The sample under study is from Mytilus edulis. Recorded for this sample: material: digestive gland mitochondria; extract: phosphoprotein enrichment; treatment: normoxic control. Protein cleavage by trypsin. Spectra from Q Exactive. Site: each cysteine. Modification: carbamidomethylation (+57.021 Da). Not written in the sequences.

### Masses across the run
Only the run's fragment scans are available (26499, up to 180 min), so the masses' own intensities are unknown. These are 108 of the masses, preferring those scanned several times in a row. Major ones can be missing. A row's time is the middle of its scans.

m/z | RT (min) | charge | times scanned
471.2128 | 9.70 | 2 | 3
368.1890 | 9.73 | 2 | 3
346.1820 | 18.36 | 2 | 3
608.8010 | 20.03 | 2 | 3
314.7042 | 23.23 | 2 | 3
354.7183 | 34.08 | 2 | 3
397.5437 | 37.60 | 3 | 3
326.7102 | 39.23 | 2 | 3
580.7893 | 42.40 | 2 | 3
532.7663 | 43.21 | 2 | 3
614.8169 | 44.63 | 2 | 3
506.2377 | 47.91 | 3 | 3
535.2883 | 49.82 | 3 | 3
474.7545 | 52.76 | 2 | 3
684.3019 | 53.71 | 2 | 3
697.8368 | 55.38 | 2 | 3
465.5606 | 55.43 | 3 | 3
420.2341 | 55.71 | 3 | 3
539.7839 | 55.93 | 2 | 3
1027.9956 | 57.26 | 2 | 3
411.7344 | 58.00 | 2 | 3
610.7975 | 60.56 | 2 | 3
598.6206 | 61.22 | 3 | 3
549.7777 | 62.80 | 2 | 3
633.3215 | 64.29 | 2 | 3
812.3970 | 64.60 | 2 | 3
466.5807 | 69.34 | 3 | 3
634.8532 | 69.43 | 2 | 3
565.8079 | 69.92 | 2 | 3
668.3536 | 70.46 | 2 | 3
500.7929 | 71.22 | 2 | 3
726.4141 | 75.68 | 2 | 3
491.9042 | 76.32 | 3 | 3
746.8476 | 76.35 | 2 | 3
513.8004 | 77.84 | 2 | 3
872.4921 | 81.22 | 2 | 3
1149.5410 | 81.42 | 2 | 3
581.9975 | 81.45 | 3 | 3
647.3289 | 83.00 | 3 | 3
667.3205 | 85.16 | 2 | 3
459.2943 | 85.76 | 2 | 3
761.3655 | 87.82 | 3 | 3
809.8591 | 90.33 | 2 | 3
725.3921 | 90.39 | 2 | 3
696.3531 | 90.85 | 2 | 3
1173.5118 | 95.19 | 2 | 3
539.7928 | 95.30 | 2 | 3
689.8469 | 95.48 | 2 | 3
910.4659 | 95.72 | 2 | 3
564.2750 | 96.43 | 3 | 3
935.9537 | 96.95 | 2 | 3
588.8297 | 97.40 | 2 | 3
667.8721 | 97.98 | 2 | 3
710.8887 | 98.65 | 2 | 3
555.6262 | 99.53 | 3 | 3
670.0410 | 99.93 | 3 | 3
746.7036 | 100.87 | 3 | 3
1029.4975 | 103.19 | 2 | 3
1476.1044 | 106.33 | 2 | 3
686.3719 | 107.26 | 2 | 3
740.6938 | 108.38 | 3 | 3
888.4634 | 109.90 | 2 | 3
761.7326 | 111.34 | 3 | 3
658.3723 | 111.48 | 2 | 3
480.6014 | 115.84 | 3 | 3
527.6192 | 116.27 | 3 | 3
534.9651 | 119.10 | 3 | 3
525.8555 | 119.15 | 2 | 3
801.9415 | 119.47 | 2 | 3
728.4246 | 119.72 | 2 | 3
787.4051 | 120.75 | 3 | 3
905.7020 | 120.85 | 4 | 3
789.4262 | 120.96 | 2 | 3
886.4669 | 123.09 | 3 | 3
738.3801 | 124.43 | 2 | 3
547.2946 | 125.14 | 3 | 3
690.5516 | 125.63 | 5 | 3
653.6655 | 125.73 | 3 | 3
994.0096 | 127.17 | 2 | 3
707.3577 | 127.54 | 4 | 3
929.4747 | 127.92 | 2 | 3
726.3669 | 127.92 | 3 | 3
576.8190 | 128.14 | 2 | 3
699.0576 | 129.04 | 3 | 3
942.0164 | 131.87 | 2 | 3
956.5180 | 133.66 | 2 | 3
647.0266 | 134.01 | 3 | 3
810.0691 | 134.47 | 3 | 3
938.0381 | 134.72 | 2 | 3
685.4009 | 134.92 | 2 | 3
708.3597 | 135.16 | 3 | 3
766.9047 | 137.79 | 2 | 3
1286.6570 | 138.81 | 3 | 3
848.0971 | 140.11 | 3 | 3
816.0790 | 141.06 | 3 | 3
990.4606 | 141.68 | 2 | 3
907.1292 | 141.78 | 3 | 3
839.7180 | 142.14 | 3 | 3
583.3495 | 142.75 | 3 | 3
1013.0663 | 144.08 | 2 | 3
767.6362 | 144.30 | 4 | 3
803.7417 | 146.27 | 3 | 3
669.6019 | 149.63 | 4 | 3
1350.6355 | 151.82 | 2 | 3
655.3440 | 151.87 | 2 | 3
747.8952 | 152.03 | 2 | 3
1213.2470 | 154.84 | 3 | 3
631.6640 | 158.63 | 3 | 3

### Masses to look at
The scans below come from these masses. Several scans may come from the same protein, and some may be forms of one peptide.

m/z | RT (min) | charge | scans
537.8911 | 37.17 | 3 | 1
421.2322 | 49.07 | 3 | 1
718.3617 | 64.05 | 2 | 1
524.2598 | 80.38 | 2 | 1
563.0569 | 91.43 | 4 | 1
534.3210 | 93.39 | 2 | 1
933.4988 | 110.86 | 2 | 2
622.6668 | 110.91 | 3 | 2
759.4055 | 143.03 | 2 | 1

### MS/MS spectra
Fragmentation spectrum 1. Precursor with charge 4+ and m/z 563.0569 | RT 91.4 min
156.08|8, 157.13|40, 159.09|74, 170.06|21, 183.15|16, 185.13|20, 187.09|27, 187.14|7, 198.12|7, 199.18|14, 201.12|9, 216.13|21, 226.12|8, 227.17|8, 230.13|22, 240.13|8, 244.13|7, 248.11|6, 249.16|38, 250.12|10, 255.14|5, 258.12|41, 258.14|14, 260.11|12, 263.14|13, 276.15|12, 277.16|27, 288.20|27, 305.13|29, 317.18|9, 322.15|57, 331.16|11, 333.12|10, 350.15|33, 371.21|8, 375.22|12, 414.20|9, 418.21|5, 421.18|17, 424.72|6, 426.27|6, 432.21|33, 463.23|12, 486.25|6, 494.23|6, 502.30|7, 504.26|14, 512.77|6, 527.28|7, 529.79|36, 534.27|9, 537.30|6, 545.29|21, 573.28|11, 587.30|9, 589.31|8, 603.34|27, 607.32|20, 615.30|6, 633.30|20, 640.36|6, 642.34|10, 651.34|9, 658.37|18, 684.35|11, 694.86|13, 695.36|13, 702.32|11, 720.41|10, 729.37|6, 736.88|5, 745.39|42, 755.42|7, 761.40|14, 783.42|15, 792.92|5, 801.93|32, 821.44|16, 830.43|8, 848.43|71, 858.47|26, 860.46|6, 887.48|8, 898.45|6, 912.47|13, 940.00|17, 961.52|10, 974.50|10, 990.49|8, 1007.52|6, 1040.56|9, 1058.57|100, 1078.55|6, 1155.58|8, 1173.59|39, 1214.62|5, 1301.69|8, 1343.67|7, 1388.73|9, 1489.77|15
Interpretation: LAWYLITSKDPISKEEVEK
P(correct): 99%
Other candidates: none in contention
Source protein: TraB domain-containing protein (MEDL_27325, A0A8S3RWN0)
What each peak is: 276.15 [y2]; 375.22 [y3]; 504.26 [y4]; 761.40 [y6]; 848.43 [y7]; 424.72 [y7^2+]; 961.52 [y8]; 1058.57 [y9]; 529.79 [y9^2+]; 1173.59 [y10]; 587.30 [y10^2+]; 1301.69 [y11]; 651.34 [y11^2+]; 1388.73 [y12]; 694.86 [y12^2+]; 1489.77 [y13]; 745.39 [y13^2+]; 801.93 [y14^2+]; 858.47 [y15^2+]; 940.00 [y16^2+]; 185.13 [b2]; 371.21 [b3]; 534.27 [b4]; 258.14 [y2-18]; 486.25 [y4-18]; 615.30 [y5-18]; 1040.56 [y9-18]; 1155.58 [y10-18]; 642.34 [y11-18^2+]; 736.88 [y13-17^2+]; 792.92 [y14-18^2+]; 157.13 [a2]; 198.12 [int SK-18]; 199.18 [int LI-28]; 201.12 [int IS]; 216.13 [int SK]; 227.17 [int LI]; 230.13 [int AW-28]; 244.13 [int KD]; 249.16 [int YL-28]; 258.12 [int AW]; 277.16 [int YL]; 317.18 [int TSK]; 322.15 [int WY-28]; 331.16 [int SKD]; 350.15 [int WY]; 421.18 [int AWY]; 426.27 [int PISK]; 432.21 [int TSKD]; 463.23 [int WYL]; 684.35 [int PISKEE]; 159.09 [imm(W)]; 695.36 [y12^2+ iso1]

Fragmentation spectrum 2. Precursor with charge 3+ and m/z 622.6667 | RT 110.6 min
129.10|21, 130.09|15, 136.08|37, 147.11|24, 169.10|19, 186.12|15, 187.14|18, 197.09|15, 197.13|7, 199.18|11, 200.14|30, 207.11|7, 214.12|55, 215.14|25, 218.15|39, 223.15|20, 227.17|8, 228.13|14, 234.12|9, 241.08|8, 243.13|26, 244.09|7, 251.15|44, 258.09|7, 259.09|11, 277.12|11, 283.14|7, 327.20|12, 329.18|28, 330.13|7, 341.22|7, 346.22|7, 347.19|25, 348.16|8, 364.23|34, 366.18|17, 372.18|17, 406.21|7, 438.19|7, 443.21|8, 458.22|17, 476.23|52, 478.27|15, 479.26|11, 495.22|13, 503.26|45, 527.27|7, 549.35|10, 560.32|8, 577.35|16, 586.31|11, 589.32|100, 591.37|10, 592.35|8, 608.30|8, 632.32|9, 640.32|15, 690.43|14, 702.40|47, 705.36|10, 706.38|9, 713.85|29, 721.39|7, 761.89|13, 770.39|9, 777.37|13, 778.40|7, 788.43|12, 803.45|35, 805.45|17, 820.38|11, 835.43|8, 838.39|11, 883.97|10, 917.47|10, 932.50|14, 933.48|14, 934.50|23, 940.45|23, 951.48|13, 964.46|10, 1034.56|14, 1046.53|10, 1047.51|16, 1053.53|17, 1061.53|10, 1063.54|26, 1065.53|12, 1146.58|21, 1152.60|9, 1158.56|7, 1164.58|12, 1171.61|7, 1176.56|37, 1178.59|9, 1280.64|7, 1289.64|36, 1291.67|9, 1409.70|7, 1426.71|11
Interpretation: VNILHLDEETLLEEAK
P(correct): 99%
Other candidates: none in contention
Source protein: TraB domain-containing protein (MEDL_27325, A0A8S3RWN0)
What each peak is: 147.11 [y1]; 218.15 [y2]; 347.19 [y3]; 476.23 [y4]; 589.32 [y5]; 702.40 [y6]; 803.45 [y7]; 932.50 [y8]; 1061.53 [y9]; 1176.56 [y10]; 1289.64 [y11]; 1426.71 [y12]; 713.85 [y12^2+]; 770.39 [y13^2+]; 883.97 [y15^2+]; 214.12 [b2]; 327.20 [b3]; 577.35 [b5]; 690.43 [b6]; 805.45 [b7]; 934.50 [b8]; 1063.54 [b9]; 1164.58 [b10]; 129.10 [y1-18]; 130.09 [y1-17]; 200.14 [y2-18]; 329.18 [y3-18]; 458.22 [y4-18]; 1158.56 [y10-18]; 761.89 [y13-17^2+]; 197.09 [b2-17]; 560.32 [b5-17]; 788.43 [b7-17]; 917.47 [b8-17]; 1146.58 [b10-18]; 186.12 [a2]; 549.35 [a5]; 187.14 [int TL-28]; 197.13 [int TL-18]; 199.18 [int IL-28]; 215.14 [int TL]; 223.15 [int LH-28]; 227.17 [int IL]; 228.13 [int NI]; 241.08 [int EE-18]; 243.13 [int LE]; 251.15 [int LH]; 259.09 [int EE]; 330.13 [int EEA]; 341.22 [int NIL]; 364.23 [int ILH]; 366.18 [int HLD]; 372.18 [int LEE]; 443.21 [int LEEA]; 478.27 [int NILH]; 479.26 [int LHLD]; 495.22 [int HLDE]
Further peaks fit a co-eluting peptide: GGENVYAFEIEQVIYHHPCVK (4+, m/z 623.05): 244.09 [b3]; 406.21 [y3]; 503.26 [y4]; 640.32 [y5]; 940.45 [y7]; 1053.53 [y8]; 1152.60 [y9]

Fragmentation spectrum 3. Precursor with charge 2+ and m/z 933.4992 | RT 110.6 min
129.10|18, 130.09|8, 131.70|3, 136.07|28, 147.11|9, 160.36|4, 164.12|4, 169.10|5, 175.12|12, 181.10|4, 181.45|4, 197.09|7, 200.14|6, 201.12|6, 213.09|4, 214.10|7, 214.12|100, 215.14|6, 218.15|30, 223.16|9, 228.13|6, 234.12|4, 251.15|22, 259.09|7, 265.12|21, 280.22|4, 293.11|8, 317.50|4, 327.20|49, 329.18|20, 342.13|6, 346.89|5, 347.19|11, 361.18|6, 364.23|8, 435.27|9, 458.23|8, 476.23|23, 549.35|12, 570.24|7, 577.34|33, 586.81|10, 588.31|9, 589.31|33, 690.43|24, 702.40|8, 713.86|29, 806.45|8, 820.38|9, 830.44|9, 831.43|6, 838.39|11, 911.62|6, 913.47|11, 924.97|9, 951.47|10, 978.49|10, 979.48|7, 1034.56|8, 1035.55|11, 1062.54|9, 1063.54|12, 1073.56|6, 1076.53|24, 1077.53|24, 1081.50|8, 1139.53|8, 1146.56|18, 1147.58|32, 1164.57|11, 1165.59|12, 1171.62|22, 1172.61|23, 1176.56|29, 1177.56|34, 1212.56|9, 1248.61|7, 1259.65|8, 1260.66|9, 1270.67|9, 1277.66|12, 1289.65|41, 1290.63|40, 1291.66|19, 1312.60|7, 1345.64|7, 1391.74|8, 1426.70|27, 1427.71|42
Same neutral mass as scan 2, at another charge and at about the same time. The peaks in common include that scan's y3, y4, y5, y6, y10, y11, y12 and y12^2+.
Interpretation: VNILHLDEETLLEEAK
P(correct): 99%
Other candidates: none in contention
Source protein: TraB domain-containing protein (MEDL_27325, A0A8S3RWN0)
What each peak is: 147.11 [y1]; 218.15 [y2]; 347.19 [y3]; 476.23 [y4]; 589.31 [y5]; 702.40 [y6]; 1176.56 [y10]; 1289.65 [y11]; 1426.70 [y12]; 713.86 [y12^2+]; 214.12 [b2]; 327.20 [b3]; 577.34 [b5]; 690.43 [b6]; 1063.54 [b9]; 1164.57 [b10]; 1277.66 [b11]; 129.10 [y1-18]; 130.09 [y1-17]; 200.14 [y2-18]; 201.12 [y2-17]; 329.18 [y3-18]; 458.23 [y4-18]; 197.09 [b2-17]; 1146.56 [b10-18]; 1259.65 [b11-18]; 549.35 [a5]; 215.14 [int TL]; 223.16 [int LH-28]; 228.13 [int NI]; 251.15 [int LH]; 259.09 [int EE]; 364.23 [int ILH]; 1177.56 [y10 iso1]; 1260.66 [b11-18 iso1]; 1427.71 [y12 iso1]

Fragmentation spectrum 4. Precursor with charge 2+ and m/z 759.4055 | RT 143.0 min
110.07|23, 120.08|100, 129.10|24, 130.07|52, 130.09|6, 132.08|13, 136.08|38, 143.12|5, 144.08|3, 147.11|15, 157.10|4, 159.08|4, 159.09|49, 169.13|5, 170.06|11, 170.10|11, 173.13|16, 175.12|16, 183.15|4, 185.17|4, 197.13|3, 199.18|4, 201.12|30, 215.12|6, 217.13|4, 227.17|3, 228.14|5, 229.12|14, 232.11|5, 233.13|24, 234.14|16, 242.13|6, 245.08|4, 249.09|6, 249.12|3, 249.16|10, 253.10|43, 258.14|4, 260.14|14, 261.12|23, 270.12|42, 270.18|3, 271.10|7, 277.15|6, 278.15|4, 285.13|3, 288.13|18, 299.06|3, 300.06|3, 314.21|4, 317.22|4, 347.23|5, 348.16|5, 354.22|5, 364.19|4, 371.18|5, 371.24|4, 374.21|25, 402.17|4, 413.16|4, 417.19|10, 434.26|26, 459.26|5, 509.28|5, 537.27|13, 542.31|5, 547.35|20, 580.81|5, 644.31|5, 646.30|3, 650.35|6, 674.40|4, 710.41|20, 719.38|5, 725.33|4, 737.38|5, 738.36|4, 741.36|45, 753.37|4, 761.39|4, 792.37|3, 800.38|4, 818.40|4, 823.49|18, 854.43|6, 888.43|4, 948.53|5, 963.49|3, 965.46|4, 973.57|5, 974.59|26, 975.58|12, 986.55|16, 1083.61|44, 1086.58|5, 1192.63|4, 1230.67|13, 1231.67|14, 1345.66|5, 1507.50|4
Interpretation: WTFPYLYLSLSK
P(correct): 99%
Other candidates: none in contention
Source protein: TraB domain-containing protein (MEDL_27325, A0A8S3RWN0)
What each peak is: 147.11 [y1]; 234.14 [y2]; 347.23 [y3]; 434.26 [y4]; 547.35 [y5]; 710.41 [y6]; 823.49 [y7]; 986.55 [y8]; 1083.61 [y9]; 542.31 [y9^2+]; 1230.67 [y10]; 288.13 [b2]; 129.10 [y1-18]; 130.09 [y1-17]; 270.12 [b2-18]; 417.19 [b3-18]; 260.14 [a2]; 173.13 [int LS-28]; 201.12 [int LS]; 233.13 [int PY-28]; 249.12 [int TF]; 249.16 [int YL-28]; 261.12 [int PY]; 277.15 [int YL]; 314.21 [int LSL]; 364.19 [int YLS]; 374.21 [int PYL]; 537.27 [int PYLY]; 650.35 [int PYLYL]; 120.08 [imm(F)]; 136.08 [imm(Y)]; 159.09 [imm(W)]; 1231.67 [y10 iso1]

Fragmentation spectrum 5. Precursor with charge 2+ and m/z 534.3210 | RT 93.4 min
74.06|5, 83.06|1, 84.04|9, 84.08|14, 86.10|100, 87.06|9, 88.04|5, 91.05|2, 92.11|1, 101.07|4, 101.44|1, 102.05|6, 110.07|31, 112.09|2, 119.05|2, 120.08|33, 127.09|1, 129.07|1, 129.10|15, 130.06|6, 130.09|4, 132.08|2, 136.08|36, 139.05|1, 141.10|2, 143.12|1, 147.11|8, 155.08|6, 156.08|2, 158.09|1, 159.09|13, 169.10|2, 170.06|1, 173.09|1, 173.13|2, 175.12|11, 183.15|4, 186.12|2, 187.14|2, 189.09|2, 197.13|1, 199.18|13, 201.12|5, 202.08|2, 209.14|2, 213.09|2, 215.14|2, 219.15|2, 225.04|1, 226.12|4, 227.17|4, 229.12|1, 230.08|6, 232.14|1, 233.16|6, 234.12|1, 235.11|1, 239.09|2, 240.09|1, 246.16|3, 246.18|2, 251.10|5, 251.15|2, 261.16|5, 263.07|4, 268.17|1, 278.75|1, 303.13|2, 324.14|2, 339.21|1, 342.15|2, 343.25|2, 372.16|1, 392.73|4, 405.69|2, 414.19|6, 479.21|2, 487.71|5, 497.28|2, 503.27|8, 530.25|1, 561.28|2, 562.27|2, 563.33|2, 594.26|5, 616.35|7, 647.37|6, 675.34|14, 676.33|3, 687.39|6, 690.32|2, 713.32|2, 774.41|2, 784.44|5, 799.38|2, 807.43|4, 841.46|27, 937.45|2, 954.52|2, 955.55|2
Interpretation: ILGPALAWAR
P(correct): 99%
Other candidates: none in contention
Source protein: NOX2 (MEDL_15951, A0A8S3R2D1)
What each peak is: 175.12 [y1]; 246.16 [y2]; 503.27 [y4]; 616.35 [y5]; 687.39 [y6]; 784.44 [y7]; 392.73 [y7^2+]; 841.46 [y8]; 227.17 [b2]; 158.09 [y1-17]; 199.18 [a2]; 226.12 [int GPA]; 268.17 [int LGP]; 86.10 [imm(L/I)]; 112.09 [imm(R-17)]; 159.09 [imm(W)]

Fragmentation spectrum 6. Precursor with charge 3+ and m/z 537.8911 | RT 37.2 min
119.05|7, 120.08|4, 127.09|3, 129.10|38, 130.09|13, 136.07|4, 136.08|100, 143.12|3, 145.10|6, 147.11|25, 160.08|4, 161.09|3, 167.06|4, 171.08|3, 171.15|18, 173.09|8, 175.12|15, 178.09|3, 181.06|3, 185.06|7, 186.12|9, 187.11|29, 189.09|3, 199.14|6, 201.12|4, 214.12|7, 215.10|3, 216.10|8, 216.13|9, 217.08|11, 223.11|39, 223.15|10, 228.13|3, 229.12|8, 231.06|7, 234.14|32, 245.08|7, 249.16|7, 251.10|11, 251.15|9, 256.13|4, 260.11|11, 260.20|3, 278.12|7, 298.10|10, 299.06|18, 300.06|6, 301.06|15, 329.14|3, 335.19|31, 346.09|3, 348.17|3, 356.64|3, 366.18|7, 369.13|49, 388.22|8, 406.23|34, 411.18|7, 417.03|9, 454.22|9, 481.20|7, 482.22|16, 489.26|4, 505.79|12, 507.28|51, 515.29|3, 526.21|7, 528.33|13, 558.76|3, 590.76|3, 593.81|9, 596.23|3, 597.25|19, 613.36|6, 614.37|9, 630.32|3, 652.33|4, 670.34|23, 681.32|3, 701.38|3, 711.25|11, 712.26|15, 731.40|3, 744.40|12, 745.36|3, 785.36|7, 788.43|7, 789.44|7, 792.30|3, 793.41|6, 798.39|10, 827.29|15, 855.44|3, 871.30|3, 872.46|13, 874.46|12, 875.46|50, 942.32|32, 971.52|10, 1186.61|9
Interpretation: ACHIDDDDYTATSK
P(correct): 99%
Other candidates: none in contention
Source protein: NOX2 (MEDL_15951, A0A8S3R2D1)
What each peak is: 147.11 [y1]; 234.14 [y2]; 335.19 [y3]; 406.23 [y4]; 507.28 [y5]; 670.34 [y6]; 785.36 [y7]; 369.13 [b3]; 482.22 [b4]; 597.25 [b5]; 712.26 [b6]; 356.64 [b6^2+]; 827.29 [b7]; 942.32 [b8]; 129.10 [y1-18]; 130.09 [y1-17]; 216.13 [y2-18]; 388.22 [y4-18]; 489.26 [y5-18]; 652.33 [y6-18]; 454.22 [a4]; 145.10 [int TA-28]; 161.09 [int TS-28]; 171.08 [int TS-18]; 173.09 [int TA]; 189.09 [int TS]; 201.12 [int ID-28]; 223.15 [int HI-28]; 229.12 [int ID]; 231.06 [int DD]; 251.15 [int HI]; 298.10 [int CH]; 346.09 [int DDD]; 366.18 [int HID]; 411.18 [int CHI]; 481.20 [int HIDD]; 526.21 [int CHID]; 136.08 [imm(Y)]

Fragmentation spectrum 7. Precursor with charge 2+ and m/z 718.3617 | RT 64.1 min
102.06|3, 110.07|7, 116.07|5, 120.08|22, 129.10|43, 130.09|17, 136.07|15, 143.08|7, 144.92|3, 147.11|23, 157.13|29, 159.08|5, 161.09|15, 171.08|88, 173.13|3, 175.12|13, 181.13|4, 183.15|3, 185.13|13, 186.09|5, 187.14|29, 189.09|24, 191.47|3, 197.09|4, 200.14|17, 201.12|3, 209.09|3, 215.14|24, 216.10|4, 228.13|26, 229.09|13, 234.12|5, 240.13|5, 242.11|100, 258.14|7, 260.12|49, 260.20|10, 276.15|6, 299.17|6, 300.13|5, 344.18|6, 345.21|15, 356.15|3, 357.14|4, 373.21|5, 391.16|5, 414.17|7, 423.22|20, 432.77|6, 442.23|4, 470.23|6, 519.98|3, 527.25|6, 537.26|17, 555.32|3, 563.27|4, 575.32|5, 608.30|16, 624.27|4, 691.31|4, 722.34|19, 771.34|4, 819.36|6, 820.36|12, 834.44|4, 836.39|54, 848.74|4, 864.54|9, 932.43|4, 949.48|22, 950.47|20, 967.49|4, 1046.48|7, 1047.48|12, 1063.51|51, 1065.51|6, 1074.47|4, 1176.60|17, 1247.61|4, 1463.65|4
Interpretation: TSAININNANFEK
P(correct): 99%
Other candidates: none in contention
Source protein: methylcrotonoyl-CoA carboxylase (MEDL_11272, A0A8S3QJ40)
What each peak is: 147.11 [y1]; 276.15 [y2]; 423.22 [y3]; 537.26 [y4]; 608.30 [y5]; 722.34 [y6]; 836.39 [y7]; 949.48 [y8]; 1063.51 [y9]; 1176.60 [y10]; 189.09 [b2]; 260.12 [b3]; 373.21 [b4]; 129.10 [y1-18]; 130.09 [y1-17]; 258.14 [y2-18]; 819.36 [y7-17]; 1046.48 [y9-17]; 171.08 [b2-18]; 242.11 [b3-18]; 470.23 [b5-17]; 161.09 [a2]; 345.21 [a4]; 157.13 [int AI-28]; 159.08 [int SA]; 185.13 [int AI]; 186.09 [int NA]; 200.14 [int IN-28]; 228.13 [int IN]; 229.09 [int NN]; 299.17 [int AIN]; 300.13 [int NNA]; 391.16 [int NFE]; 414.17 [int NNAN]; 102.06 [imm(E)]; 120.08 [imm(F)]

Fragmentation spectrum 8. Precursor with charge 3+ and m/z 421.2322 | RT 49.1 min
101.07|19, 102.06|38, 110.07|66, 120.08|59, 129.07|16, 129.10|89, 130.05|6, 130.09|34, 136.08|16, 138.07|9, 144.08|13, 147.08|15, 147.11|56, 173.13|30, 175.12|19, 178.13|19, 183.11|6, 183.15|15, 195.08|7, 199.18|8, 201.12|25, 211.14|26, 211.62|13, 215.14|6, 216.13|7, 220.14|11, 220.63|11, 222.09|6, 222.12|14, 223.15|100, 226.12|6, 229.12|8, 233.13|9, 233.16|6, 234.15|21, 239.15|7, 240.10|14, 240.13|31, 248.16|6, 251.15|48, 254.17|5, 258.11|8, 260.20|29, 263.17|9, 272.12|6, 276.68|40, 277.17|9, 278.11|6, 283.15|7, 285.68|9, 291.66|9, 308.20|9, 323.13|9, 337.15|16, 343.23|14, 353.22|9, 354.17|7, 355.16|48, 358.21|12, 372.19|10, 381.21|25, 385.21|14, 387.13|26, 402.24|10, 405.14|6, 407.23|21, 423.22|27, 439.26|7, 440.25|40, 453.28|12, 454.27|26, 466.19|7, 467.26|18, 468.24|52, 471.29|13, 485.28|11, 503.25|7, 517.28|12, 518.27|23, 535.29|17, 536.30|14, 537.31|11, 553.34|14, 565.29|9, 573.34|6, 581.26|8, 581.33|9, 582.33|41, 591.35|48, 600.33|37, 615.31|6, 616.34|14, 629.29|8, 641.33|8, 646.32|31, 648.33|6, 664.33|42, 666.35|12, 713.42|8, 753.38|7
Interpretation: QKDLLEQM[Oxidation]LK
P(correct): 99%
Other candidates: none in contention
Source protein: TraB domain-containing protein (MEDL_27325, A0A8S3RWN0)
What each peak is: 147.11 [y1]; 260.20 [y2]; 407.23 [y3]; 535.29 [y4]; 664.33 [y5]; 372.19 [b3]; 485.28 [b4]; 129.10 [y1-18]; 130.09 [y1-17]; 343.23 [y3-64]; 471.29 [y4-64]; 517.28 [y4-18]; 518.27 [y4-17]; 600.33 [y5-64]; 646.32 [y5-18]; 713.42 [y6-64]; 239.15 [b2-18]; 240.13 [b2-17]; 120.08 [b2-18^2+]; 354.17 [b3-18]; 355.16 [b3-17]; 467.26 [b4-18]; 468.24 [b4-17]; 581.33 [b5-17]; 101.07 [a1]; 387.13 [int EQM[Oxidation]-18]; 405.14 [int EQM[Oxidation]]; 102.06 [imm(E)]

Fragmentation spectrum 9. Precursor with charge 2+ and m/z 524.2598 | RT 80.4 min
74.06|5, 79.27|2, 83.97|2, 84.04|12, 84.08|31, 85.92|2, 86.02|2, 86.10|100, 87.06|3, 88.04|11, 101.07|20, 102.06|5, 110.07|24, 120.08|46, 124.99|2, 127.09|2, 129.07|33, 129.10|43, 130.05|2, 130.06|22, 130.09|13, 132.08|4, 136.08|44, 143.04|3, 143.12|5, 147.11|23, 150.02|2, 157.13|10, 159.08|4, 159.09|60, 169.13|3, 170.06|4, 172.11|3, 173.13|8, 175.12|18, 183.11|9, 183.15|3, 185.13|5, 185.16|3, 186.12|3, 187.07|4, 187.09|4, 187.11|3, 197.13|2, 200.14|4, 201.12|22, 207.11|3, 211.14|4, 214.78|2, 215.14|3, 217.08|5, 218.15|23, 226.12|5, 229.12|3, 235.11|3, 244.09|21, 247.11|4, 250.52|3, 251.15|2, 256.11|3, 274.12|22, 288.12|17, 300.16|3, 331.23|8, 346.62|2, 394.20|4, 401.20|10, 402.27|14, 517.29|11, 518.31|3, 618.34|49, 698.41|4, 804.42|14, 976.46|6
Interpretation: AGDWTDALAK
P(correct): 99%
Other candidates: none in contention
Source protein: a variant or close relative of NOX2 (MEDL_15951, A0A8S3R2D1)
What each peak is: 147.11 [y1]; 218.15 [y2]; 331.23 [y3]; 402.27 [y4]; 517.29 [y5]; 618.34 [y6]; 804.42 [y7]; 976.46 [y9]; 129.07 [b2]; 244.09 [b3]; 129.10 [y1-18]; 130.09 [y1-17]; 200.14 [y2-18]; 201.12 [y2-17]; 394.20 [y7-17^2+]; 101.07 [a2]; 157.13 [int AL-28]; 185.13 [int AL]; 187.07 [int DA]; 217.08 [int TD]; 288.12 [int TDA]; 401.20 [int TDAL]; 74.06 [imm(T)]; 84.08 [imm(K-17)]; 86.10 [imm(L/I)]; 88.04 [imm(D)]; 159.09 [imm(W)]

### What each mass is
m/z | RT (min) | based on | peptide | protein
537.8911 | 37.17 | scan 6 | ACHIDDDDYTATSK | NOX2 (A0A8S3R2D1)
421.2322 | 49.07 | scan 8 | QKDLLEQM[Oxidation]LK | TraB domain-containing protein (A0A8S3RWN0)
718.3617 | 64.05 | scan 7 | TSAININNANFEK | methylcrotonoyl-CoA carboxylase (A0A8S3QJ40)
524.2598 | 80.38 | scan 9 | AGDWTDALAK | a variant or close relative of NOX2 (A0A8S3R2D1)
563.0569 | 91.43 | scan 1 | LAWYLITSKDPISKEEVEK | TraB domain-containing protein (A0A8S3RWN0)
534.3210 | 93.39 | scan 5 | ILGPALAWAR | NOX2 (A0A8S3R2D1)
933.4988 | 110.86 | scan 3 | VNILHLDEETLLEEAK | TraB domain-containing protein (A0A8S3RWN0)
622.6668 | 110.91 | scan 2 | VNILHLDEETLLEEAK | TraB domain-containing protein (A0A8S3RWN0)
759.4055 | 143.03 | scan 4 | WTFPYLYLSLSK | TraB domain-containing protein (A0A8S3RWN0)

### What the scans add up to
- Scans 1, 2, 3, 4 and 8: 4 peptides of TraB domain-containing protein (MEDL_27325, A0A8S3RWN0). These scans cover residues 115-130, 215-233, 236-245 and 352-363 of its 363 residues.
- Scans 5, 6 and 9: 3 peptides of NOX2 (MEDL_15951, A0A8S3R2D1) or of its close relatives.